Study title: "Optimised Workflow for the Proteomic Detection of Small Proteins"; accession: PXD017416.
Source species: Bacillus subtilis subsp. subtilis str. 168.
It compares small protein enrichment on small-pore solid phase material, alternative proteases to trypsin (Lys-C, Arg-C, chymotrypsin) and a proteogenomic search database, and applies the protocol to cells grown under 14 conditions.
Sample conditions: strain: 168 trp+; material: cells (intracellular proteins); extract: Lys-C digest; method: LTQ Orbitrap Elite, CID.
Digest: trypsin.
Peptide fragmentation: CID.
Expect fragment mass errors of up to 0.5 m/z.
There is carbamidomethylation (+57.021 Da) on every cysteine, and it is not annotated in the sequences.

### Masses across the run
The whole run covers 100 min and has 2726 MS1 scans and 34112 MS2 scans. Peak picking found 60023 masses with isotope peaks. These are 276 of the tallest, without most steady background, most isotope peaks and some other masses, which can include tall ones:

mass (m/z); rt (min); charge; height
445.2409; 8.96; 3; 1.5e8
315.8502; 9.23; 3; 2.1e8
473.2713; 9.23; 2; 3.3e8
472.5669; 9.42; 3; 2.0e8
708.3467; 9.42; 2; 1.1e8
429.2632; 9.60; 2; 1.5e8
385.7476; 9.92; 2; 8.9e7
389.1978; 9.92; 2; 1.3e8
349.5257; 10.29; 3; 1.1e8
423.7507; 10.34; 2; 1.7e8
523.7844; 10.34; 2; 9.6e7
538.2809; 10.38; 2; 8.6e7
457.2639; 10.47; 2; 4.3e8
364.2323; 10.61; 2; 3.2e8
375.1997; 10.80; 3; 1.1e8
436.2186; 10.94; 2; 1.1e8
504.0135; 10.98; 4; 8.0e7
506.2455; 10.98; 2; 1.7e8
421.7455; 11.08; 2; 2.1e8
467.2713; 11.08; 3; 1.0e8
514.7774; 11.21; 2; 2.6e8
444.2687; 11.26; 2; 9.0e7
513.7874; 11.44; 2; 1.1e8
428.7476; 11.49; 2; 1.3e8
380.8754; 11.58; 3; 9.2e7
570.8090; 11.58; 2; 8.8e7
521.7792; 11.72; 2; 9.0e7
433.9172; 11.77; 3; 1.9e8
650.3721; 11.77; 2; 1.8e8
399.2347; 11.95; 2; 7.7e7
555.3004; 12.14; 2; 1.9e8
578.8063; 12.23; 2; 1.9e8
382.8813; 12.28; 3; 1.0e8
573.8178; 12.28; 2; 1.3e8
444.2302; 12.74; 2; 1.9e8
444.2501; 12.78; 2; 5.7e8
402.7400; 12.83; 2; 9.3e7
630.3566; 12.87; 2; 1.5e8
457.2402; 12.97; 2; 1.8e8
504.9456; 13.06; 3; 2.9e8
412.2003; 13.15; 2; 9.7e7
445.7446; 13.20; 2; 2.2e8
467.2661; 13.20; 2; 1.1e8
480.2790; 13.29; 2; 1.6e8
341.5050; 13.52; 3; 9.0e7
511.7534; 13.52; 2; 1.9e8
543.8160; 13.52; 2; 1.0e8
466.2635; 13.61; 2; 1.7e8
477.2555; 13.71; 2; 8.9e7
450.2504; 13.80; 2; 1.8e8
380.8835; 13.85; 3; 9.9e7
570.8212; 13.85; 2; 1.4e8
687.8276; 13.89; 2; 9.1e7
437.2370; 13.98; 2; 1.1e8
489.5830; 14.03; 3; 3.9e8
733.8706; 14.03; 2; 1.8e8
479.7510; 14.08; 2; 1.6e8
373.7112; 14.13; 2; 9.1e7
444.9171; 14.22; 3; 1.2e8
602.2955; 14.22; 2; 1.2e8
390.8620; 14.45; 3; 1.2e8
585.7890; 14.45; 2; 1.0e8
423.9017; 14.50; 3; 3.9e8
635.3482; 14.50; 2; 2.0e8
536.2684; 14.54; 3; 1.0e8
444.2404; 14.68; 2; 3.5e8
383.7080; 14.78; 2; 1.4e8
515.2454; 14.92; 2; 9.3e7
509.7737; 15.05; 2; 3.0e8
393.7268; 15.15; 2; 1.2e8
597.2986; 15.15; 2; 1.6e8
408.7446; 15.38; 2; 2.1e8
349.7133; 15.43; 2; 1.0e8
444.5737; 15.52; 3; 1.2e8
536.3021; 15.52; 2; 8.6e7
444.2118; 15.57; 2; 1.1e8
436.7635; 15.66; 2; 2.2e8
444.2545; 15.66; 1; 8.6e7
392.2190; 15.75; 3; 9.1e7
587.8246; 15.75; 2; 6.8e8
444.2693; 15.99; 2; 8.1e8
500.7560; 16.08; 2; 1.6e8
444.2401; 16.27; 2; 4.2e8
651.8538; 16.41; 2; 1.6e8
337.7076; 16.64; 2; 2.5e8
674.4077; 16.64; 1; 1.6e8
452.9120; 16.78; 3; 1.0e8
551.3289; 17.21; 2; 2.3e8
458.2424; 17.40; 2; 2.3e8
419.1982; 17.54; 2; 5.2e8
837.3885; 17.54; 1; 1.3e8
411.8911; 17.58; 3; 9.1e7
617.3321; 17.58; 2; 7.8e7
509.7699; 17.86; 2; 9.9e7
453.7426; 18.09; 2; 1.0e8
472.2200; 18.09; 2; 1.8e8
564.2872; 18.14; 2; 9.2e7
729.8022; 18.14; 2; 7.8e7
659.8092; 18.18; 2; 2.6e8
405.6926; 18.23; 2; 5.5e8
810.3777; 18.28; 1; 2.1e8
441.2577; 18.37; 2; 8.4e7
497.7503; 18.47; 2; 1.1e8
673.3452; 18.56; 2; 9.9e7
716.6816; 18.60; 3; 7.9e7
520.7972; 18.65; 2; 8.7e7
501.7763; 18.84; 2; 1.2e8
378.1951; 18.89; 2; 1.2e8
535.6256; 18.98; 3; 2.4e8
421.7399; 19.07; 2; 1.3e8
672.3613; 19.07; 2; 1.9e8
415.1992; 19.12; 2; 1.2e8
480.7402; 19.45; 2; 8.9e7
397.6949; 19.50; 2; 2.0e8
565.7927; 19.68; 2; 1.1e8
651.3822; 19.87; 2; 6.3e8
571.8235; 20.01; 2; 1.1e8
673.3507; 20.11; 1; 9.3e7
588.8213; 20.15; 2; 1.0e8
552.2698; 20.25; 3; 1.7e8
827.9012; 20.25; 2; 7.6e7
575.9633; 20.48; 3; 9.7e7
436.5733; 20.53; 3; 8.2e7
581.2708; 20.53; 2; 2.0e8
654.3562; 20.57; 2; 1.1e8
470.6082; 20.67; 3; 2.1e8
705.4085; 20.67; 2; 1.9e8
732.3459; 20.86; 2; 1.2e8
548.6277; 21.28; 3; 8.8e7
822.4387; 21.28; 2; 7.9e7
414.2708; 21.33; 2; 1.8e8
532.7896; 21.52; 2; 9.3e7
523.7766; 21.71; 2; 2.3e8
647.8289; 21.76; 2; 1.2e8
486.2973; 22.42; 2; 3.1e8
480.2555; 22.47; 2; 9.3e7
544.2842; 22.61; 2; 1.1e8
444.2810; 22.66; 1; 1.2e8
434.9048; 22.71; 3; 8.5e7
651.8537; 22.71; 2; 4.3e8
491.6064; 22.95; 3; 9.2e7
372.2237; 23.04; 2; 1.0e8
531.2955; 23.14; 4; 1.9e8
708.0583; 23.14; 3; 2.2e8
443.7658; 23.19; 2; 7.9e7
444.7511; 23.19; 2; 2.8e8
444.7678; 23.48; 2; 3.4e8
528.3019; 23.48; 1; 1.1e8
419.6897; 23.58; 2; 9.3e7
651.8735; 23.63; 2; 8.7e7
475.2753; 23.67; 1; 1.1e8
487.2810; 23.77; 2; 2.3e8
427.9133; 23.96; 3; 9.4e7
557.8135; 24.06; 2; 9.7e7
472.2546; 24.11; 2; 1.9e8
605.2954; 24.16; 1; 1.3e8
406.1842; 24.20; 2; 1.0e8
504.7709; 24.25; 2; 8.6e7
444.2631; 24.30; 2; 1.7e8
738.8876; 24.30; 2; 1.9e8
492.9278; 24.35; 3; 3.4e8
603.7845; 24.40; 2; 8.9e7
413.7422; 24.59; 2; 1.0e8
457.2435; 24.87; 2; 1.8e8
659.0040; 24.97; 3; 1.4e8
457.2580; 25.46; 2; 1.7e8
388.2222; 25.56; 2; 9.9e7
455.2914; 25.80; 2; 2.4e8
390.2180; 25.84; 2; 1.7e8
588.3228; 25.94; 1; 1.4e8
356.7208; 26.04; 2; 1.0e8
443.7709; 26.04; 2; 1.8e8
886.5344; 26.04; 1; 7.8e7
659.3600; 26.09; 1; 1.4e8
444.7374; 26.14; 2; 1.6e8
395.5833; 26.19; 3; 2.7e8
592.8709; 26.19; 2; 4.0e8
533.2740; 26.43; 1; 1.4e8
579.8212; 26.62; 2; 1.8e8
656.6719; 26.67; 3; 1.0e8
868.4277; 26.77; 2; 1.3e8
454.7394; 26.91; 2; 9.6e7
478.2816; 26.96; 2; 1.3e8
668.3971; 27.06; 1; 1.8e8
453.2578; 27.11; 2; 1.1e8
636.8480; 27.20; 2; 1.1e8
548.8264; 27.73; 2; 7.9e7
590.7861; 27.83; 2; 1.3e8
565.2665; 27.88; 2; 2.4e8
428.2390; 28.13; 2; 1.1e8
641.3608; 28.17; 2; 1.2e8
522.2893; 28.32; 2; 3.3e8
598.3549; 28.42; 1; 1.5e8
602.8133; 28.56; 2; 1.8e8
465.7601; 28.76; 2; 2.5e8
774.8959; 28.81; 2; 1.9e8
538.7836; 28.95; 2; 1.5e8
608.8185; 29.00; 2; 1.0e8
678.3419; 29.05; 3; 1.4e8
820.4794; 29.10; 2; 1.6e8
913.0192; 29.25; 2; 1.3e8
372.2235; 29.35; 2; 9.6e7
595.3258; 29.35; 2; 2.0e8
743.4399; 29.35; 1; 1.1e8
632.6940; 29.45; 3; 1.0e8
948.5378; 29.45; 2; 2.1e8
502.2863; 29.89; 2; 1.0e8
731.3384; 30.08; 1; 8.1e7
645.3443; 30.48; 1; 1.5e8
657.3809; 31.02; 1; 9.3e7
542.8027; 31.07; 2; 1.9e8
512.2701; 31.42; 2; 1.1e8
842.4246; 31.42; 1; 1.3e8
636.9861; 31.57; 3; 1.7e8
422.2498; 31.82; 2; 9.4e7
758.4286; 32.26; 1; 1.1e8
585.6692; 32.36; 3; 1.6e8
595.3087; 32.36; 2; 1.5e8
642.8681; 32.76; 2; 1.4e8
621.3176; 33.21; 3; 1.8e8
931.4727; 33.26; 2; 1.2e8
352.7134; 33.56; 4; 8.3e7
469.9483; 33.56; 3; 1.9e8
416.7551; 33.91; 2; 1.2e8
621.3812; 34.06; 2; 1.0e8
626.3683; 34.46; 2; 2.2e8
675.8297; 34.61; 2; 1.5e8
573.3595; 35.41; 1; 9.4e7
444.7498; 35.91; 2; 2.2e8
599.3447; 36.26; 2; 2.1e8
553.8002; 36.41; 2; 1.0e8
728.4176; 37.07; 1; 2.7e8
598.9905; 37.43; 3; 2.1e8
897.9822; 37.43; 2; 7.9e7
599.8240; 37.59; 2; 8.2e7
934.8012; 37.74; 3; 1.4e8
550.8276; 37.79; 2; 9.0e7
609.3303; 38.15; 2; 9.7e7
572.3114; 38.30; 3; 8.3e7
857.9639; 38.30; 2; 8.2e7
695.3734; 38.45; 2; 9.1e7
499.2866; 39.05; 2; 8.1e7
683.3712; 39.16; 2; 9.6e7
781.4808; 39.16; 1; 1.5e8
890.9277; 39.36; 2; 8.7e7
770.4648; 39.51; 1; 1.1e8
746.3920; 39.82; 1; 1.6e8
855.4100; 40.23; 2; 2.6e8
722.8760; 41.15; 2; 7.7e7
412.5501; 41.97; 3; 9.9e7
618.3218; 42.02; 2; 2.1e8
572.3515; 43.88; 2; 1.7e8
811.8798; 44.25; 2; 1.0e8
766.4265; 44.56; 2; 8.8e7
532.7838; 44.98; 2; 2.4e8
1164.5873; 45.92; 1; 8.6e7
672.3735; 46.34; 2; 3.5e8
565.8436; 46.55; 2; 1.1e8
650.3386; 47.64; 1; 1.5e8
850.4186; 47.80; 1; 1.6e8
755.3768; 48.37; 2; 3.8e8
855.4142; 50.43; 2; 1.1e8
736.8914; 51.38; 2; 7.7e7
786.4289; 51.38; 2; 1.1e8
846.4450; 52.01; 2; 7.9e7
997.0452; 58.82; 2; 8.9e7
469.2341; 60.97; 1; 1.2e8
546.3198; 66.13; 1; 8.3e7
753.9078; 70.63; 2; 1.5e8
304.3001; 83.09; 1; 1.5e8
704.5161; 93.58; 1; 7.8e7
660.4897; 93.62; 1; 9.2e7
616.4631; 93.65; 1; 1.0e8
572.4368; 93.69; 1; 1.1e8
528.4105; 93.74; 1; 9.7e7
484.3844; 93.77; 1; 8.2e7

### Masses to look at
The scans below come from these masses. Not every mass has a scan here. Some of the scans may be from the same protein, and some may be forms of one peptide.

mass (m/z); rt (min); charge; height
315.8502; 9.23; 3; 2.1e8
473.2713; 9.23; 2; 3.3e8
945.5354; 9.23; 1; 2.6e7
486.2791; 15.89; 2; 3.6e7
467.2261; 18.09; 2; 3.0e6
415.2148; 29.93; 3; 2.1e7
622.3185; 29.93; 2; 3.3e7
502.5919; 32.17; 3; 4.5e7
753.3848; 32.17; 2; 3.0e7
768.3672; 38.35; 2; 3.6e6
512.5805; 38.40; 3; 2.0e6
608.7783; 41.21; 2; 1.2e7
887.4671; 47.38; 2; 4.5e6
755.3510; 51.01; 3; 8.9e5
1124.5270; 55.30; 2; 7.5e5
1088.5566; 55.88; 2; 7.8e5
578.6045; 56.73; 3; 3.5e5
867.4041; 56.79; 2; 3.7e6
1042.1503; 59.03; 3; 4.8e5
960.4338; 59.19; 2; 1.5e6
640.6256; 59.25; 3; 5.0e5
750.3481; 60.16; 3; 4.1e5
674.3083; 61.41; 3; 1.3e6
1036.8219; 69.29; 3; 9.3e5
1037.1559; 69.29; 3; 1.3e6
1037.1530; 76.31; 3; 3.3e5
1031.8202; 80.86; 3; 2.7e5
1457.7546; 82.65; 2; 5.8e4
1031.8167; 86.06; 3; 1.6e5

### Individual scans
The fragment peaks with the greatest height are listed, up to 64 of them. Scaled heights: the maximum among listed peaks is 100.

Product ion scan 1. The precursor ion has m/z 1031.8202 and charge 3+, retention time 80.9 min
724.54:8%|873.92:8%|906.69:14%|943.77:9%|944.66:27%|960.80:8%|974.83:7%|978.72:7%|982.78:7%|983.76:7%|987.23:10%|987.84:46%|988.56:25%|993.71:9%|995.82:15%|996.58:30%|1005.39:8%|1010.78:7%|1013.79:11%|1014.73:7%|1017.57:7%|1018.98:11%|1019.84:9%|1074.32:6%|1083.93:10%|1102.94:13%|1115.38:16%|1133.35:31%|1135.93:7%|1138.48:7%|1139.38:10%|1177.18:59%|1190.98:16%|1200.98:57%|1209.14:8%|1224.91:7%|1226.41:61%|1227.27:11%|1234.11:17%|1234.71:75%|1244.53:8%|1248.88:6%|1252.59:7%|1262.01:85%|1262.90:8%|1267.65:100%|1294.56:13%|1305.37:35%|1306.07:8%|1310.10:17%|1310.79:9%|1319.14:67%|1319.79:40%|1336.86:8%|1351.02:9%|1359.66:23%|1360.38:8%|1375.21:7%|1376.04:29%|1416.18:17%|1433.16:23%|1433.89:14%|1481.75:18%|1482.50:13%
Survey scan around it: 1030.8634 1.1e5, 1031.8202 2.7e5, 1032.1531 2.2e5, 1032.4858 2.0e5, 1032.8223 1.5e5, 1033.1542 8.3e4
Explained peaks:
944.66  b27^3+
987.84  b28^3+
1018.98  y19^2+
1083.93  y20^2+
1133.35  y21^2+
1190.98  y22^2+
1224.91  b23^2+
1226.41  y23^2+
1244.53  b24-H2O^2+
1252.59  y24-H2O^2+
1262.01  y24^2+
1310.10  b25^2+ or y25-H2O^2+
1319.14  y25^2+
1359.66  b26^2+ or y13-H2O
1376.04  y26^2+
1416.18  b27^2+
1433.16  y27^2+
1481.75  y28^2+
Best hit: MPDLN[+0.9840]AADVEAAMRMVEGTARSMGIVIED (confidence 0.30)
Source protein: Large ribosomal subunit protein uL11 (rplK, Q06796), if the peptide is right

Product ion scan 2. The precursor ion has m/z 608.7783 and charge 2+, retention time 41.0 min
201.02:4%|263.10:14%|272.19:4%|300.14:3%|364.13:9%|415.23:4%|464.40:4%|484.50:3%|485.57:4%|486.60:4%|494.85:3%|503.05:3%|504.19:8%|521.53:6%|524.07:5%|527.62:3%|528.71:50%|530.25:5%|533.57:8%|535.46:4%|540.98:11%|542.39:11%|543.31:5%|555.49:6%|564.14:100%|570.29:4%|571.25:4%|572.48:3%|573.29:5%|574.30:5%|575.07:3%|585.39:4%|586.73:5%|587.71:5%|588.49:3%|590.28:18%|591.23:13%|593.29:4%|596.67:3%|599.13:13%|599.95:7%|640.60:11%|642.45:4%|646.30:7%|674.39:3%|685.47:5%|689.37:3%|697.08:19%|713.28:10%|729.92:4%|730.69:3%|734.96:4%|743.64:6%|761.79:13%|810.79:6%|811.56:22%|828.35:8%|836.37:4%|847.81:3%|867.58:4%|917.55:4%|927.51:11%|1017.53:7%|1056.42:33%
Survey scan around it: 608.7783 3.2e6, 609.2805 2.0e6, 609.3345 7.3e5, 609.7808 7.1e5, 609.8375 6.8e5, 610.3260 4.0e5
Explained peaks:
201.02  a2
272.19  y3-H2O
504.19  y5
571.25  b5
646.30  y7
713.28  b7
828.35  b8
927.51  b9
1056.42  b10
Best hit: MPDLNAADVEAA (confidence 0.99)
Source protein: Large ribosomal subunit protein uL11 (rplK, Q06796)

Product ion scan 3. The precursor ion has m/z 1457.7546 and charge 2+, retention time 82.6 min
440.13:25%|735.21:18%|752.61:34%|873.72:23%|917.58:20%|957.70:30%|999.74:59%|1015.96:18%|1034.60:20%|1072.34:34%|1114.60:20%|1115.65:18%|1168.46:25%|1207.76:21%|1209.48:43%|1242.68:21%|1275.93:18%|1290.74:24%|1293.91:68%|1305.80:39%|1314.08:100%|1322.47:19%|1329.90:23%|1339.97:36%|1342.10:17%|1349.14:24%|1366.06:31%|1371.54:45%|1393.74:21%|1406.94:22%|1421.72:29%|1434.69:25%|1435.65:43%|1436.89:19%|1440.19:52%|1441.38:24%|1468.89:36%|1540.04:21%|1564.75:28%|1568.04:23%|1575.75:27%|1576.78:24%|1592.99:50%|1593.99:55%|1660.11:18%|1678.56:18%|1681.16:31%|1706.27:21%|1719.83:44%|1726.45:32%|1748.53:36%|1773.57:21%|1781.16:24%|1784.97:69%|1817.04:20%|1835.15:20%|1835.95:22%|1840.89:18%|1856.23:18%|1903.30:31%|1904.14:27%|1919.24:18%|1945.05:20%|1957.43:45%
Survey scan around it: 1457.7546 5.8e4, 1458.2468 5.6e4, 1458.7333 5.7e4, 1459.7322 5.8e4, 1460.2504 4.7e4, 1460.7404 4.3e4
Explained peaks:
999.74  y8
1114.60  y9
1209.48  b12
1406.94  y11
1592.99  y13
1593.99  y13 isotope
1817.04  y15-H2O
1835.15  y15
Best hit: TADQ[+0.9840]AGLIIPVEISVYEDRSFTFITK (confidence 0.85)
Source protein: Large ribosomal subunit protein uL11 (rplK, Q06796)

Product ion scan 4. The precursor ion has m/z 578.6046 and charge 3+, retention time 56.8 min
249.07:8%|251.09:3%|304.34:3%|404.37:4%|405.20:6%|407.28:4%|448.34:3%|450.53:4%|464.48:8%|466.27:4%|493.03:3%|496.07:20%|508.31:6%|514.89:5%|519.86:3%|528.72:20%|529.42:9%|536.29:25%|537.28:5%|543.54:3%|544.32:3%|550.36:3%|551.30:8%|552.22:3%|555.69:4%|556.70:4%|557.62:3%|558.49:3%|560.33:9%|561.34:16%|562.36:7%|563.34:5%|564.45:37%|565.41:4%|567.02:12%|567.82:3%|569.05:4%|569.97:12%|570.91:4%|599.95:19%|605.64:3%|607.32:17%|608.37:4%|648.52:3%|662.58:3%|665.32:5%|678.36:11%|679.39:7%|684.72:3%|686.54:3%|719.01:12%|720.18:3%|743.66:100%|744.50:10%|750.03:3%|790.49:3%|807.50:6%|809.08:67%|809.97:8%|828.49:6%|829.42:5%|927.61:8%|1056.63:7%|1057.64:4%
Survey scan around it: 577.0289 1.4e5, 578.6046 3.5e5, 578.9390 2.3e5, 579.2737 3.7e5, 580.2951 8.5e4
Against scan 2, the neutral mass is about 517.25 Da heavier. Recurring here: that scan's b8, b9 and b10.
Explained peaks:
249.07  y2
405.20  y3
528.72  b10^2+
536.29  y4
537.28  y4 isotope
564.45  b11^2+
599.95  b12^2+
607.32  y5
608.37  y5 isotope
678.36  y6
743.66  b14^2+
807.50  y7
809.08  b15^2+
828.49  b8
927.61  b9
1056.63  b10
1057.64  b10 isotope
Best hit: MPDLNAADVEAAMRMV (confidence 0.99)
Source protein: Large ribosomal subunit protein uL11 (rplK, Q06796)

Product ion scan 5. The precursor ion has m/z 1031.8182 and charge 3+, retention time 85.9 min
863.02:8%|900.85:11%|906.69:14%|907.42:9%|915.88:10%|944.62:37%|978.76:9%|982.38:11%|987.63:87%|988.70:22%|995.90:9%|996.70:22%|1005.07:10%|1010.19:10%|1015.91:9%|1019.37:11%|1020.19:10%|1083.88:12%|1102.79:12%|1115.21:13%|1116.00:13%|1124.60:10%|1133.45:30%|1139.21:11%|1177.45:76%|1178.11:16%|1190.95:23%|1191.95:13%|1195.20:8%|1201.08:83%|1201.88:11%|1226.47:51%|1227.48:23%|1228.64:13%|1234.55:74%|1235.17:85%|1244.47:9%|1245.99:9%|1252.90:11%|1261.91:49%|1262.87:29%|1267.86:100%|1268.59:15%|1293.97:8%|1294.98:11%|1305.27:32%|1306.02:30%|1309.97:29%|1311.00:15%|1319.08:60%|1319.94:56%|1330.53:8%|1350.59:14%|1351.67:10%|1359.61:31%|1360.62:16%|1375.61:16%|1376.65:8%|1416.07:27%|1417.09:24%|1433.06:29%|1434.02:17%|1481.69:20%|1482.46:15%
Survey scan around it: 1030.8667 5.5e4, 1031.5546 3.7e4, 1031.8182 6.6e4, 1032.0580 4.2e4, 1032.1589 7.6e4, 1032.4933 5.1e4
Explained peaks: -
Best hit: no confident match

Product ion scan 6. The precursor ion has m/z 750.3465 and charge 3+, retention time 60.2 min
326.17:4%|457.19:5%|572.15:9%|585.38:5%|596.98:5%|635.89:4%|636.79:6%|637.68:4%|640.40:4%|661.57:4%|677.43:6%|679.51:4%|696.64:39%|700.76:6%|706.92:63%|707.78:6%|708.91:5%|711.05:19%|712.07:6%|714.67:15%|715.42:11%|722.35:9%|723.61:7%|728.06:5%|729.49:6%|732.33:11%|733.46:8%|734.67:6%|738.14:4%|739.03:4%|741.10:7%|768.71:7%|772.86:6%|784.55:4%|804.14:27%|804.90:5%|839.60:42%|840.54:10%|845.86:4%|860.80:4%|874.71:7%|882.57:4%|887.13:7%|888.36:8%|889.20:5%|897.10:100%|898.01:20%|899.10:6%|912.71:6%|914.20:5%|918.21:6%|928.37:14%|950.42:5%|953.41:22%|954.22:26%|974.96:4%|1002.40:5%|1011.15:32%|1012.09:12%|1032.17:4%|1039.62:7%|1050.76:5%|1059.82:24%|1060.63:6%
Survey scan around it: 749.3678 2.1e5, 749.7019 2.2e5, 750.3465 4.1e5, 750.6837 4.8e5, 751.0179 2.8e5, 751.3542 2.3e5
Explained peaks:
457.19  b4
572.15  b5
596.98  y11^2+
706.92  y20^3+
711.05  y13^2+
804.14  y15^2+
839.60  y16^2+
897.10  y17^2+
928.37  b9
953.41  y18^2+
1011.15  y19^2+
1059.82  y20^2+
Best hit: MPDLN[+0.9840]AADVEAAMRMVEGTAR (confidence 0.95)
Source protein: Large ribosomal subunit protein uL11 (rplK, Q06796)

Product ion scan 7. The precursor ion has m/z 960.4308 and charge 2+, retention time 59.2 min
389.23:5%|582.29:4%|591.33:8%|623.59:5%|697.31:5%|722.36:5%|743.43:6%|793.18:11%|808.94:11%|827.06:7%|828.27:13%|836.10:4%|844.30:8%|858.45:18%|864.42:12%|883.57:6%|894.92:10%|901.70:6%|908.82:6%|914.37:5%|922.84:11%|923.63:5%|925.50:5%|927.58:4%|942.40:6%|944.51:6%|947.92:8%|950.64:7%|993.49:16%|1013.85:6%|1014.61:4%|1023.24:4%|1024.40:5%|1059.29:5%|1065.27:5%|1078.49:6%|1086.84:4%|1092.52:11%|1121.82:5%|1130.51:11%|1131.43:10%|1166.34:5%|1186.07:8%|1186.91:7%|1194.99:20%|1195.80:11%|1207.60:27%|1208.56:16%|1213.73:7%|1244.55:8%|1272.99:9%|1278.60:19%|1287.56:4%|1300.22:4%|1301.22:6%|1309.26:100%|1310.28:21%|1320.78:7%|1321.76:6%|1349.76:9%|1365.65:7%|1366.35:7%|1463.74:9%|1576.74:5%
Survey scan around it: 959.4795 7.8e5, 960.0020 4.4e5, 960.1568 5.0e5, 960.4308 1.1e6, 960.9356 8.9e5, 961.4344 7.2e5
Compared with scan 4, the neutral mass is about 186.06 Da heavier. Shared peaks include that scan's b8, b9 and b15^2+. Shifted by that mass: that scan's y3 to 591.33 (y5 here), y4 to 722.36 (y6 here), y6 to 864.42 (y8 here), y7 to 993.49 (y9 here).
Explained peaks:
591.33  y5
722.36  y6
808.94  b15^2+
828.27  b8
858.45  b16^2+
864.42  y8
894.92  y17^2+
927.58  b9
993.49  y9
1092.52  y10
1207.60  y11
1208.56  y11 isotope
1278.60  y12
1349.76  y13
1463.74  y14
1576.74  y15
Best hit: MPDLNAADVEAAMRMVEG (confidence 0.99)
Source protein: Large ribosomal subunit protein uL11 (rplK, Q06796)

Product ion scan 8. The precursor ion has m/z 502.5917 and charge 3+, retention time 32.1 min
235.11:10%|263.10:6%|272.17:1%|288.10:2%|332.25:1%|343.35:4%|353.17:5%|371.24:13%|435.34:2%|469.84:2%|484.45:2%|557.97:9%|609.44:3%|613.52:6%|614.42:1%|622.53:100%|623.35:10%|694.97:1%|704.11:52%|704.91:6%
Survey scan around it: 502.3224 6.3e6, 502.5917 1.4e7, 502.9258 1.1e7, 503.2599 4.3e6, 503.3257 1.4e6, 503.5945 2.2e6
Explained peaks:
235.11  a2
263.10  b2
343.35  y3-H2O
557.97  y9^2+
609.44  y5
613.52  y10-H2O^2+
622.53  y10^2+
704.11  y11^2+
Best hit: VYEDRSFTFITK (confidence 0.90)
Source protein: Large ribosomal subunit protein uL11 (rplK, Q06796)

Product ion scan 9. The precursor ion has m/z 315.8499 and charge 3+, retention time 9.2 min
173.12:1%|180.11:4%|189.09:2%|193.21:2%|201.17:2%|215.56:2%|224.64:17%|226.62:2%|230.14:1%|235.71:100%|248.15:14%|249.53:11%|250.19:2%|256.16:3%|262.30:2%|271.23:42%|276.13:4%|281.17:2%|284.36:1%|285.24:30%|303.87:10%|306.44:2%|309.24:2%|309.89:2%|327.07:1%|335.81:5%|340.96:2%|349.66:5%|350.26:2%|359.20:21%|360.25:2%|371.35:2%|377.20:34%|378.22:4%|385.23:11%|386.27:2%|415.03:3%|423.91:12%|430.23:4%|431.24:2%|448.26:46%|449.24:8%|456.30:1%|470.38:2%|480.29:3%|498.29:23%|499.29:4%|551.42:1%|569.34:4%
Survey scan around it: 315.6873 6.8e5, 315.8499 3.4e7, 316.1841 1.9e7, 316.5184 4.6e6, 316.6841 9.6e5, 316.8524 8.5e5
Explained peaks:
193.21  b3^2+
224.64  y4^2+
248.15  y2
249.53  b4^2+
256.16  b2
285.24  b5^2+
349.66  b6^2+
359.20  y3-H2O
377.20  y3
378.22  y3 isotope
385.23  b3
386.27  b3 isotope
423.91  y7^2+
430.23  y4-H2O
448.26  y4
449.24  y4 isotope
480.29  b4-H2O
498.29  b4
499.29  b4 isotope
569.34  b5
Best hit: VREIAETK (confidence 0.99)
Source protein: Large ribosomal subunit protein uL11 (rplK, Q06796)

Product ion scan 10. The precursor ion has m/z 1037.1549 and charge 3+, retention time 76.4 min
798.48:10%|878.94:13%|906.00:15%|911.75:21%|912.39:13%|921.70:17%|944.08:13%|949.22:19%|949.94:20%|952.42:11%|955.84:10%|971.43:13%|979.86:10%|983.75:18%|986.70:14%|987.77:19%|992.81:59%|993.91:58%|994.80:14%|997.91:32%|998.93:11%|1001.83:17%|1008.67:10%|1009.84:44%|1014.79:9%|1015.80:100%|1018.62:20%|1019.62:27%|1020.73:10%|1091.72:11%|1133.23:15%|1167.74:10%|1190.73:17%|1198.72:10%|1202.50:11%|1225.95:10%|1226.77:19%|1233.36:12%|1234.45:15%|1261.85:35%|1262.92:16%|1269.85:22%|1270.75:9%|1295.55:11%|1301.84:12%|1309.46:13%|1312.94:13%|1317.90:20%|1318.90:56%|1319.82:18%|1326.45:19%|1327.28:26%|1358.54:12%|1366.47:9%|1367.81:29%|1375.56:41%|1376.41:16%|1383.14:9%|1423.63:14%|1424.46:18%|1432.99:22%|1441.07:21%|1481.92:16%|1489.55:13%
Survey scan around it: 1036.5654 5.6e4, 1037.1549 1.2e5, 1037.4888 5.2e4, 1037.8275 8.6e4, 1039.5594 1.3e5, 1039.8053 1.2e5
Explained peaks:
983.75  y18^2+
992.81  b28^3+
1009.84  b19^2+
1133.23  y21^2+
1190.73  y22^2+
1261.85  y24^2+
1317.90  b25^2+
1318.90  y25^2+
1375.56  y26^2+
1423.63  b27^2+ or y27-H2O^2+
1432.99  y27^2+
Best hit: M[+15.9949]PDLNAADVEAAMRMVEGTARSMGIVIED with an M+1 precursor (confidence 0.60); alternatively M[+15.9949]PDLN[+0.9840]AADVEAAMRMVEGTARSMGIVIED (confidence 0.25)
Source protein: Large ribosomal subunit protein uL11 (rplK, Q06796)

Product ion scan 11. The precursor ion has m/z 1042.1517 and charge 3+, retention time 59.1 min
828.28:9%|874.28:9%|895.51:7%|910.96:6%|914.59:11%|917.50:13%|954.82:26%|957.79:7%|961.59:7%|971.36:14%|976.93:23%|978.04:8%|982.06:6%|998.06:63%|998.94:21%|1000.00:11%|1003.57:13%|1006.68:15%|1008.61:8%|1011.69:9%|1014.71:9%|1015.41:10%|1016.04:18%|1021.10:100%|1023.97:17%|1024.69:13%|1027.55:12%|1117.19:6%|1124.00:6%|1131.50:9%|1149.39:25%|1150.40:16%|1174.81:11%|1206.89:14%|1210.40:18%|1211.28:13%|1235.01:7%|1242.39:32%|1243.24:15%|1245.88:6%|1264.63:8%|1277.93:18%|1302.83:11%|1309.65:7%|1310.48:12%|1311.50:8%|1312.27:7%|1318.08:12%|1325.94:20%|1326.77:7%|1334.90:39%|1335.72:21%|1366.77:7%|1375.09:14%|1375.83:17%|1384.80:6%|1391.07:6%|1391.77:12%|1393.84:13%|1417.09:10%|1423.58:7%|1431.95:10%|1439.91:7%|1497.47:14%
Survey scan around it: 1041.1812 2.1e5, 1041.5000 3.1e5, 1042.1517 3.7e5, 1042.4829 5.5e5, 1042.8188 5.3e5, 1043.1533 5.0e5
Explained peaks:
828.28  b8
998.06  b28^3+
1149.39  y21^2+
1206.89  y22^2+
1242.39  y23^2+
1264.63  y12
1277.93  y24^2+
1325.94  b25^2+ or y25-H2O^2+
1334.90  y25^2+
1375.09  b26^2+
1391.07  y26^2+
1393.84  y13
1431.95  b27^2+
1497.47  y28^2+
Best hit: MPDLNAADVEAAMRM[+15.9949]VEGTARSM[+15.9949]GIVIED (confidence 0.40); alternatively MPDLNAADVEAAM[+15.9949]RMVEGTARSM[+15.9949]GIVIED (confidence 0.40); alternatively MPDLNAADVEAAM[+15.9949]RM[+15.9949]VEGTARSMGIVIED (confidence 0.10)
Source protein: Large ribosomal subunit protein uL11 (rplK, Q06796)

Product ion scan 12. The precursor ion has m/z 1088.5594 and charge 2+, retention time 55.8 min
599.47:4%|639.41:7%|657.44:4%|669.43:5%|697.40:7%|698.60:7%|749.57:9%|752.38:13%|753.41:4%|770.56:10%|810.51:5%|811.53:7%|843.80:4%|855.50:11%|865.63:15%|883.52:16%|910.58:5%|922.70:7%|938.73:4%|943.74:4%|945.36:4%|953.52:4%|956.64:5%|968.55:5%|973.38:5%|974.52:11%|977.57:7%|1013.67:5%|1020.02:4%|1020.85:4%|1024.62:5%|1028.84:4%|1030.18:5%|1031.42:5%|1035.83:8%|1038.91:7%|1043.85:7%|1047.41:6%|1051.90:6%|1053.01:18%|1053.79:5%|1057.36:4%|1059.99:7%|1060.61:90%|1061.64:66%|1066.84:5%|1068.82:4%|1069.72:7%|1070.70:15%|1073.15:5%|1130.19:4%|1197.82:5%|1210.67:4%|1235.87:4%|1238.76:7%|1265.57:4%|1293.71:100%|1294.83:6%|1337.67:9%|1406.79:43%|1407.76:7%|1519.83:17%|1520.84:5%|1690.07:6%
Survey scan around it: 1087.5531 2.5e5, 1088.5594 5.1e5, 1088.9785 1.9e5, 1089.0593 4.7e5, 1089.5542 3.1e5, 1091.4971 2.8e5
Explained peaks:
639.41  b7-H2O
657.44  b7
669.43  y5
752.38  b8-H2O
770.56  b8
855.50  y7
865.63  b9-H2O
883.52  b9
968.55  y8
1293.71  y11
1294.83  y11 isotope
1406.79  y12
1407.76  y12 isotope
1519.83  y13
1520.84  y13 isotope
1690.07  y15
Best hit: TADQAGLIIPVEISVYEDRS (confidence 0.90)
Source protein: Large ribosomal subunit protein uL11 (rplK, Q06796)

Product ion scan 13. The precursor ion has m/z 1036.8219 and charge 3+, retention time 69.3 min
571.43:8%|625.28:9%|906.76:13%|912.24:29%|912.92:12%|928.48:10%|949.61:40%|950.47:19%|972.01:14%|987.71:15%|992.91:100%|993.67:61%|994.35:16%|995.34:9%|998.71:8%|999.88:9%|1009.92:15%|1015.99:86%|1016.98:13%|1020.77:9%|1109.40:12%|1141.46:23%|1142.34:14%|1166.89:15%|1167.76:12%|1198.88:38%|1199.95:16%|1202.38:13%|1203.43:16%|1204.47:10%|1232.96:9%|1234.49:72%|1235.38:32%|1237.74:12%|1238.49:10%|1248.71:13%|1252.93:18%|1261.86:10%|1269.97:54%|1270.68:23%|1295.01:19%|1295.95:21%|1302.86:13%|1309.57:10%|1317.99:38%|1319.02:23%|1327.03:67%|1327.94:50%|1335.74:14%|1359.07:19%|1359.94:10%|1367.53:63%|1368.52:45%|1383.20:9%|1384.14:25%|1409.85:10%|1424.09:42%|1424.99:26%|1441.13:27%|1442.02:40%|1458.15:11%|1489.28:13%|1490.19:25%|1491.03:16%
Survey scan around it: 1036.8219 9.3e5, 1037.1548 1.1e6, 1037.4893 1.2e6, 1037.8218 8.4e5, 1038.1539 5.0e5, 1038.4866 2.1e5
Relative to scan 6, the neutral mass is about 859.43 Da heavier. Moved by the same mass, divided by the ion's charge: that scan's y17^2+ to 1327.03 (y25^2+ here), y18^2+ to 1383.20 (y26^2+ here), y19^2+ to 1441.13 (y27^2+ here), y20^2+ to 1489.28 (y28^2+ here).
Explained peaks:
625.28  b6-NH3 or y12^2+
949.61  b27^3+
1009.92  b19^2+
1109.40  b11-H2O
1141.46  y21^2+
1166.89  b22^2+
1198.88  y22^2+
1232.96  b23^2+
1234.49  y23^2+
1248.71  y12
1269.97  y24^2+
1317.99  b25^2+
1327.03  y25^2+
1367.53  b26^2+
1383.20  y26^2+
1424.09  b27^2+
1441.13  y27^2+
1489.28  y28^2+
Best hit: MPDLNAADVEAAMRM[+15.9949]VEGTARSMGIVIED (confidence 0.50); alternatively MPDLNAADVEAAM[+15.9949]RMVEGTARSMGIVIED (confidence 0.45)
Source protein: Large ribosomal subunit protein uL11 (rplK, Q06796)

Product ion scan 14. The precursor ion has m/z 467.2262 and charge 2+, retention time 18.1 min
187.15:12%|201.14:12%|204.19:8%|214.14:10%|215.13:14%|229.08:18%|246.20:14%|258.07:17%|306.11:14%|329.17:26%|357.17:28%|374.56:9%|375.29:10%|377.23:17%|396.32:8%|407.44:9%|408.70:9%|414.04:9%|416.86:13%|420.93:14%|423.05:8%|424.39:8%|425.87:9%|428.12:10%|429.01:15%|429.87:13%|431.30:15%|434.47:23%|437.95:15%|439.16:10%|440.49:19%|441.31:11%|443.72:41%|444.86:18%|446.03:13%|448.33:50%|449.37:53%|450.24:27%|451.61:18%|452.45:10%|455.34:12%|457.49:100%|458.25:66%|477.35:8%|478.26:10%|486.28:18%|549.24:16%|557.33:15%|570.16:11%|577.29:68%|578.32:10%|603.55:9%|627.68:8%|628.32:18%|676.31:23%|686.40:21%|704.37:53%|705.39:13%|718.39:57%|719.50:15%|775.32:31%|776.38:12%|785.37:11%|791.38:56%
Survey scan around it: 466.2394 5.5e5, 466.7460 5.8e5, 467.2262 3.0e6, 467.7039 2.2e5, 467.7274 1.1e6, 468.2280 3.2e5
Explained peaks:
258.07  b3
306.11  y2
357.17  b4
377.23  y3
396.32  y7^2+
448.33  y4
486.28  b5
557.33  b6
577.29  y5
578.32  y5 isotope
628.32  b7
676.31  y6
791.38  y7
Best hit: AADVEAAMR (confidence 0.99)
Source protein: Large ribosomal subunit protein uL11 (rplK, Q06796)

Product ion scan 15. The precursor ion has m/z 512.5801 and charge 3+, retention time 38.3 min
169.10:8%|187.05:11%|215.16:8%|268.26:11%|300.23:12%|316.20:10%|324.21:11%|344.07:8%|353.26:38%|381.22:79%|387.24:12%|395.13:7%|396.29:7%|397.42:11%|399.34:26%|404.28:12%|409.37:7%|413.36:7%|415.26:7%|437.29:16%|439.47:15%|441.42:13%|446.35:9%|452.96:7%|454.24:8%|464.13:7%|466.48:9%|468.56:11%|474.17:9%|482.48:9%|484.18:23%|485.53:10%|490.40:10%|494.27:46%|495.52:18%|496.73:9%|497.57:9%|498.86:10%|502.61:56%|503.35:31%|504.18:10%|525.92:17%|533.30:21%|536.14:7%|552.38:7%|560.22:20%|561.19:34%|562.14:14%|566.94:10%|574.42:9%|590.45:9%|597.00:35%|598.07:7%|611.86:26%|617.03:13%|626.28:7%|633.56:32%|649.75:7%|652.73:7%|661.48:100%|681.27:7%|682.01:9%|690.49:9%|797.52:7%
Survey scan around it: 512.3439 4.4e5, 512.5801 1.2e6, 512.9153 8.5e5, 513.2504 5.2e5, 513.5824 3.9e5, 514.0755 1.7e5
Explained peaks:
187.05  a2
215.16  b2
316.20  a3
344.07  b3
404.28  y4
415.26  b4
452.96  b8^2+
502.61  b9^2+
525.92  y9^2+
533.30  y5
552.38  y10-H2O^2+
561.19  y10^2+
566.94  b10^2+
597.00  y11^2+
661.48  y12^2+
681.27  b13^2+
Best hit: DVEAAMRMVEGTAR (confidence 0.99)
Source protein: Large ribosomal subunit protein uL11 (rplK, Q06796)

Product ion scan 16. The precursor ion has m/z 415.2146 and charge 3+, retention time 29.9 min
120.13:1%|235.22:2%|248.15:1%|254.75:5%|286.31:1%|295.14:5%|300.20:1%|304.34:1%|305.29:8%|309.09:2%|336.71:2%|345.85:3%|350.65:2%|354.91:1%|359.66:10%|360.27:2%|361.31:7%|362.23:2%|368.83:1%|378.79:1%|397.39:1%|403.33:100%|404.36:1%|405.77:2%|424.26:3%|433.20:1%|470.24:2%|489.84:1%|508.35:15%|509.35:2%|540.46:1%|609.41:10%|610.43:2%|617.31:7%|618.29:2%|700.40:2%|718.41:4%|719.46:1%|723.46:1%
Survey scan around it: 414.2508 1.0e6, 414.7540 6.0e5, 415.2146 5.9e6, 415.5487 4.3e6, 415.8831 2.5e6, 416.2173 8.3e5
Explained peaks:
254.75  y4^2+
305.29  y5^2+
359.66  b6-H2O^2+
361.31  y3
362.23  y3 isotope
470.24  b4-H2O
508.35  y4
509.35  y4 isotope
609.41  y5
610.43  y5 isotope
617.31  b5-H2O
618.29  b5-H2O isotope
718.41  b6-H2O
719.46  b6-H2O isotope
Best hit: EDRSFTFITK (confidence 0.99)
Source protein: Large ribosomal subunit protein uL11 (rplK, Q06796)

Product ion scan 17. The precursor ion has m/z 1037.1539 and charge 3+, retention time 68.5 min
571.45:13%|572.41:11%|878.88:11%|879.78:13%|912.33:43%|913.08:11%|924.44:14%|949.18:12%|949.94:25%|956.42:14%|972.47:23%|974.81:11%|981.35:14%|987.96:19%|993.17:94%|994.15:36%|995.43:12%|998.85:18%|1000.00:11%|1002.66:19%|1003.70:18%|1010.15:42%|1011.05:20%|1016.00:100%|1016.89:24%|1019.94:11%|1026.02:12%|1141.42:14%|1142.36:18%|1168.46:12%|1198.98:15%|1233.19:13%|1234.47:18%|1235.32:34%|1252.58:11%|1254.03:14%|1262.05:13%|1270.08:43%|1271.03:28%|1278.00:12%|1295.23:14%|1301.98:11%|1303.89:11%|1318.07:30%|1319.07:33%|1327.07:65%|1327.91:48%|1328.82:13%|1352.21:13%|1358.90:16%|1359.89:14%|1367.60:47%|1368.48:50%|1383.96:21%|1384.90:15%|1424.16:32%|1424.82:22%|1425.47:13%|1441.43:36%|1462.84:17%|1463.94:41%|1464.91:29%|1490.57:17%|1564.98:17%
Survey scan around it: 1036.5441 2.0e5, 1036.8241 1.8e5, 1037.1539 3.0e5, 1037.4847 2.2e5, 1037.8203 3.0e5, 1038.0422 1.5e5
Explained peaks:
571.45  b5
912.33  b26^3+
956.42  y17^2+
993.17  b28^3+
1010.15  b19^2+
1141.42  y21^2+
1198.98  y22^2+
1233.19  b23^2+
1234.47  y23^2+
1252.58  b24-H2O^2+
1270.08  y24^2+
1318.07  b25^2+ or y25-H2O^2+
1327.07  y25^2+
1367.60  b26^2+
1383.96  y26^2+
1424.16  b27^2+
1441.43  y27^2+
Best hit: MPDLNAADVEAAMRM[+15.9949]VEGTAR[+0.9840]SMGIVIED (confidence 0.10); alternatively MPDLNAADVEAAM[+15.9949]RMVEGTAR[+0.9840]SMGIVIED (confidence 0.10); alternatively MPDLN[+0.9840]AADVEAAM[+15.9949]RMVEGTARSMGIVIED (confidence 0.05)
Source protein: Large ribosomal subunit protein uL11 (rplK, Q06796), if the peptide is right

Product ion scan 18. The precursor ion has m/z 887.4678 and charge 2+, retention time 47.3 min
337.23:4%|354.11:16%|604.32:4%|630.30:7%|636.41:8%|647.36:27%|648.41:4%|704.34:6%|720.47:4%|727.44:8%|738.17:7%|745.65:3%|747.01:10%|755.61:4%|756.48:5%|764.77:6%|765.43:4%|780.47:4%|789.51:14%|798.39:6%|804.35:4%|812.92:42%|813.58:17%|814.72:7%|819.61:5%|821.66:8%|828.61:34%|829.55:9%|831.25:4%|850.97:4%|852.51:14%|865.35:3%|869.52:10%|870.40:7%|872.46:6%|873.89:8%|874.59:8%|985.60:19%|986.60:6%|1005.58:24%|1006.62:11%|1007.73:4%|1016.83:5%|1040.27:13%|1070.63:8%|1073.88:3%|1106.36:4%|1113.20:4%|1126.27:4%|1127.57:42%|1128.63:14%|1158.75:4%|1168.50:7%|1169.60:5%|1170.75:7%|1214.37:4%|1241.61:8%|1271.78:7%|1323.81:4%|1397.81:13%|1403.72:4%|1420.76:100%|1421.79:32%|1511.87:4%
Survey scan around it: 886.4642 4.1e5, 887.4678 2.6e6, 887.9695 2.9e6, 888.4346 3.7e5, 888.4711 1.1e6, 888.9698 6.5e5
Explained peaks:
337.23  b4-NH3
354.11  b4
604.32  y6
630.30  b7-NH3
647.36  b7
648.41  b7 isotope
704.34  b8
789.51  y8
872.46  b10
985.60  b11
986.60  b11 isotope
1070.63  y11
1127.57  y12
1128.63  y12 isotope
1170.75  b13
1241.61  b14
1323.81  y14
1397.81  b16
1403.72  y15-NH3
1420.76  y15
1421.79  y15 isotope
1511.87  b17
Best hit: ANPAPPVGPALGQAGVNIM (confidence 0.99)
Source protein: Large ribosomal subunit protein uL11 (rplK, Q06796)

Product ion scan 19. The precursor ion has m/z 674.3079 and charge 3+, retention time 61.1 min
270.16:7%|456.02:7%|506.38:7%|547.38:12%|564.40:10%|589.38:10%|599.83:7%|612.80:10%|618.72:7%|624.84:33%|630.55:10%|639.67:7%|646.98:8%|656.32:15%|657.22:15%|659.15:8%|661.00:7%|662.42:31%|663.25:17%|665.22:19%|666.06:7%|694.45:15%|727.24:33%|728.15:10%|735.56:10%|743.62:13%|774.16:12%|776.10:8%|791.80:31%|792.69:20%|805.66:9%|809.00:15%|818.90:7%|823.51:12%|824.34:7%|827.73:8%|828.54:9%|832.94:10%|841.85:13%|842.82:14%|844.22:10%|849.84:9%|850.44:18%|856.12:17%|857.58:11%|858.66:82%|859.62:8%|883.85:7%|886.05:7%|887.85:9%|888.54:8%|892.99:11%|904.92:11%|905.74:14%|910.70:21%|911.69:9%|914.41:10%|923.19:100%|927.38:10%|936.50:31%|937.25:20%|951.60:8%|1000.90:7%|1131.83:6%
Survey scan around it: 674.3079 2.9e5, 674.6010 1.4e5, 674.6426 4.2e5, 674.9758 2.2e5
Against scan 7, this peptide measures about 101.05 Da heavier. Recurring here: scan 7's b8, b9, b15^2+ and b16^2+. Shifted by that mass: that scan's y6 to 823.51 (y7 here).
Explained peaks:
564.40  b11^2+
599.83  b12^2+
656.32  b13-H2O^2+
665.22  b13^2+
743.62  b14^2+
809.00  b15^2+
823.51  y7
824.34  y7 isotope
828.54  b8
858.66  b16^2+
923.19  b17^2+
927.38  b9
936.50  y18-H2O^2+
951.60  b18^2+
Best hit: MPDLNAADVEAAMRMVEGT (confidence 0.80)
Source protein: Large ribosomal subunit protein uL11 (rplK, Q06796), if the peptide is right

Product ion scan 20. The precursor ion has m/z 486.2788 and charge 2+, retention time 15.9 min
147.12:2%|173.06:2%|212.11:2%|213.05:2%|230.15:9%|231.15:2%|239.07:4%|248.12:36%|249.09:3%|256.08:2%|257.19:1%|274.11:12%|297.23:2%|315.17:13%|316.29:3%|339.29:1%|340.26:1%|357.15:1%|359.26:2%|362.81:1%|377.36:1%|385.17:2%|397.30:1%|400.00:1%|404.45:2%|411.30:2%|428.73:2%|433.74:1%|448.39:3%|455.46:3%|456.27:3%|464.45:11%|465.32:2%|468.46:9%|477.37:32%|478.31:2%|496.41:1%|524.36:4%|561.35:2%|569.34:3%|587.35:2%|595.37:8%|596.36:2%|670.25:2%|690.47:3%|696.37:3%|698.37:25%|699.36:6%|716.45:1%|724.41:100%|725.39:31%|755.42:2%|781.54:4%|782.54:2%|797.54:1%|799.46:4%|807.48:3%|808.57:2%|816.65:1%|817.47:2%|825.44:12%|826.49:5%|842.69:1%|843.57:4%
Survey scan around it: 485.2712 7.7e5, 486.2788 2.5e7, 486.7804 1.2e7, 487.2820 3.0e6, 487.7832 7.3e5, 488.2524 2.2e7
Explained peaks: -
Best hit: unknown

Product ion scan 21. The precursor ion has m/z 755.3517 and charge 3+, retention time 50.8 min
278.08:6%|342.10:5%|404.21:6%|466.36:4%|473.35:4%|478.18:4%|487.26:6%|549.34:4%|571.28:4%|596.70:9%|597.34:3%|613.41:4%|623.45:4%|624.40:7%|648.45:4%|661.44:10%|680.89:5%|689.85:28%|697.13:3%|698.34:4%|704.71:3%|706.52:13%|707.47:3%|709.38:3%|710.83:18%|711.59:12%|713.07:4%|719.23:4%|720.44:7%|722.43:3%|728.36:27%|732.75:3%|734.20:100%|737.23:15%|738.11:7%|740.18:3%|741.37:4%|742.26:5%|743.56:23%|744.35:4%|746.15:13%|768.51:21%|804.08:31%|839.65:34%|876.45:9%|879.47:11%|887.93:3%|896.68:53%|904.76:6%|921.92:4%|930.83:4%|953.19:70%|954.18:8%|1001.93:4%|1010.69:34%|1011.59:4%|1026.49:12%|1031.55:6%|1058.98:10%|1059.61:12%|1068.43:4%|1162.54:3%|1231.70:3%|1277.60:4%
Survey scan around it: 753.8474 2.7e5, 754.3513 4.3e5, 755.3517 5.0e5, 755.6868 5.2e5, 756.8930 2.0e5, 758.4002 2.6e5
Compared with scan 6, this peptide measures about 15.02 Da heavier. The peaks in common include that scan's y11^2+, y13^2+, y15^2+, y16^2+, y17^2+, y18^2+, y19^2+ and y20^3+.
Explained peaks:
342.10  b3-H2O
404.21  y4
473.35  b4
596.70  y11^2+
661.44  y12^2+
706.52  y20^3+
710.83  y13^2+
768.51  y14^2+
804.08  y15^2+
839.65  y16^2+
896.68  y17^2+
930.83  b17^2+
953.19  y18^2+
1010.69  y19^2+
1058.98  y20^2+
Best hit: M[+15.9949]PDLNAADVEAAMRMVEGTAR (confidence 0.99)
Source protein: Large ribosomal subunit protein uL11 (rplK, Q06796)

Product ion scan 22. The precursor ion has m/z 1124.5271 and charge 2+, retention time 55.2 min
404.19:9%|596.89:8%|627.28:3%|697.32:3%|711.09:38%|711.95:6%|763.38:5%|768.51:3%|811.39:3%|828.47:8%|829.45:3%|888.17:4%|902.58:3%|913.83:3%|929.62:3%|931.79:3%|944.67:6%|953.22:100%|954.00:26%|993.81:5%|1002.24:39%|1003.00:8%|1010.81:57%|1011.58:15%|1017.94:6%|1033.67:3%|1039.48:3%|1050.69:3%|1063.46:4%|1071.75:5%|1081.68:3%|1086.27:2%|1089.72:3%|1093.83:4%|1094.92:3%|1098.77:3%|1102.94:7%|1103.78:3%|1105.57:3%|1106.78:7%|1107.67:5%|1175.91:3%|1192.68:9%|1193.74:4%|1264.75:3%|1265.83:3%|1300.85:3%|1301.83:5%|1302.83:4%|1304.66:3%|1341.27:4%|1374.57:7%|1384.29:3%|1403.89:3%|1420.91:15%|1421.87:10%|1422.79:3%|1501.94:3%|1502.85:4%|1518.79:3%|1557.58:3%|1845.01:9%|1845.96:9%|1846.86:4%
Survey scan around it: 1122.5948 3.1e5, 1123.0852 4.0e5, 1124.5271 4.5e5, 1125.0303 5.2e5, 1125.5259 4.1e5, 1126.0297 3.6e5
Relative to scan 6, this peptide measures about 0.98 Da lighter. Recurring here: that scan's y11^2+, y13^2+, y18^2+ and y19^2+.
Explained peaks:
404.19  y4
596.89  y11^2+
711.09  y13^2+
763.38  y7
768.51  y14^2+
811.39  b8-NH3
828.47  b8
829.45  b8 isotope
902.58  y8-NH3
953.22  y18^2+
1002.24  b19^2+
1010.81  y19^2+
1033.67  y9-NH3
1039.48  b10-NH3
1050.69  y9
1192.68  y11
1193.74  y11 isotope
1304.66  y12-NH3
1403.89  y13-NH3
1420.91  y13
1421.87  y13 isotope
1518.79  y14-NH3
1845.01  b17
1845.96  b17 isotope
Best hit: MPDLNAADVEAAMRMVEGTAR (confidence 0.90)
Source protein: Large ribosomal subunit protein uL11 (rplK, Q06796)

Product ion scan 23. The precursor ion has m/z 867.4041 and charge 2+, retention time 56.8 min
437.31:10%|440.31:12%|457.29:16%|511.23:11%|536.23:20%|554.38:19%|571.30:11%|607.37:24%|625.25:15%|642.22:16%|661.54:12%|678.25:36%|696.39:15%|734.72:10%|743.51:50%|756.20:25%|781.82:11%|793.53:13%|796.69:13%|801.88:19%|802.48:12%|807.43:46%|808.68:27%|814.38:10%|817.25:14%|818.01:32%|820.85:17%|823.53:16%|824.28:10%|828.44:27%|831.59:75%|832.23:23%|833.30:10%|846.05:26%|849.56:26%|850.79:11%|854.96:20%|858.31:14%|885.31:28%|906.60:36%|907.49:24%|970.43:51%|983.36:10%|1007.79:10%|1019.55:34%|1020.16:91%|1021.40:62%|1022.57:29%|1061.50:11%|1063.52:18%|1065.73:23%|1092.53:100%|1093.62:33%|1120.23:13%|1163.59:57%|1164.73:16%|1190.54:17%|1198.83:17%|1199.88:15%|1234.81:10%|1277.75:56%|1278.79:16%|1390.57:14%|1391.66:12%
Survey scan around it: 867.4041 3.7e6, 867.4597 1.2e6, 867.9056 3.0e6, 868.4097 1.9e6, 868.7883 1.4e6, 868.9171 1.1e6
Same neutral mass as scan 4, at another charge and at about the same time. The peaks in common include scan 4's b8, b14^2+, y4, y5, y6 and y7.
Explained peaks:
457.29  b4
536.23  y4
571.30  b5
607.37  y5
625.25  b6-NH3
642.22  b6
678.25  y6
743.51  b14^2+
801.88  y15^2+
807.43  y7
828.44  b8
858.31  precursor-H2O^2+
906.60  y8
907.49  y8 isotope
1092.53  y10
1093.62  y10 isotope
1163.59  y11
1164.73  y11 isotope
1277.75  y12
1278.79  y12 isotope
1390.57  y13
1391.66  y13 isotope
Best hit: MPDLNAADVEAAMRMV (confidence 0.99)
Source protein: Large ribosomal subunit protein uL11 (rplK, Q06796)

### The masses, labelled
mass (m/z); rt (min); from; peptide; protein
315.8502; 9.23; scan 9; VREIAETK; rplK
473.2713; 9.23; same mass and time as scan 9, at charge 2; VREIAETK; rplK
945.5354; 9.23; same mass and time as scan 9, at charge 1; VREIAETK; rplK
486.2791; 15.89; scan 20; unlabelled; -
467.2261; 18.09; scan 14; AADVEAAMR; rplK
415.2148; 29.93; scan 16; EDRSFTFITK; rplK
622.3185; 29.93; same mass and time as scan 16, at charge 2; EDRSFTFITK; rplK
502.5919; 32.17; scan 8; VYEDRSFTFITK; rplK
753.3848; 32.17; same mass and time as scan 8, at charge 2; VYEDRSFTFITK; rplK
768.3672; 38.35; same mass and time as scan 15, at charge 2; DVEAAMRMVEGTAR; rplK
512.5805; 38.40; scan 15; DVEAAMRMVEGTAR; rplK
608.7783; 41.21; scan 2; MPDLNAADVEAA; rplK
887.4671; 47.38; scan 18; ANPAPPVGPALGQAGVNIM; rplK
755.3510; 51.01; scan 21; M[+15.9949]PDLNAADVEAAMRMVEGTAR; rplK
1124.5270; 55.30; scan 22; MPDLNAADVEAAMRMVEGTAR; rplK
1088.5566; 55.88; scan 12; TADQAGLIIPVEISVYEDRS; rplK
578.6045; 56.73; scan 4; MPDLNAADVEAAMRMV; rplK
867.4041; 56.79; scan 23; MPDLNAADVEAAMRMV; rplK
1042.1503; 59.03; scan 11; MPDLNAADVEAAMRM[+15.9949]VEGTARSM[+15.9949]GIVIED (site uncertain); rplK
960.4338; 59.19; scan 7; MPDLNAADVEAAMRMVEG; rplK
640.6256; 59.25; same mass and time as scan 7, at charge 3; MPDLNAADVEAAMRMVEG; rplK
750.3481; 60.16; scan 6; MPDLN[+0.9840]AADVEAAMRMVEGTAR; rplK
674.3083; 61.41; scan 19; MPDLNAADVEAAMRMVEGT (uncertain); rplK, if the peptide is right
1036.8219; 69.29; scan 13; MPDLNAADVEAAMRM[+15.9949]VEGTARSMGIVIED (site uncertain); rplK
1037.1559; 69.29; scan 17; MPDLNAADVEAAMRM[+15.9949]VEGTAR[+0.9840]SMGIVIED (only a guess); rplK, if the peptide is right
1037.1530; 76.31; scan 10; M[+15.9949]PDLNAADVEAAMRMVEGTARSMGIVIED with an M+1 precursor (modification uncertain); rplK
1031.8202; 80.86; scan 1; MPDLN[+0.9840]AADVEAAMRMVEGTARSMGIVIED (only a guess); rplK, if the peptide is right
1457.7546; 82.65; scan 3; TADQ[+0.9840]AGLIIPVEISVYEDRSFTFITK; rplK
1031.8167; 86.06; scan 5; unlabelled; -

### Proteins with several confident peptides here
- Scans 2, 3, 4, 6, 7, 8, 9, 10, 11, 12, 13, 14, 15, 16, 18, 21, 22 and 23: 13 peptides of Large ribosomal subunit protein uL11 (rplK, Q06796). These scans cover residues 18-36, 46-71 and 105-141 of its 141 residues. Scans 1, 17 and 19 may belong here too.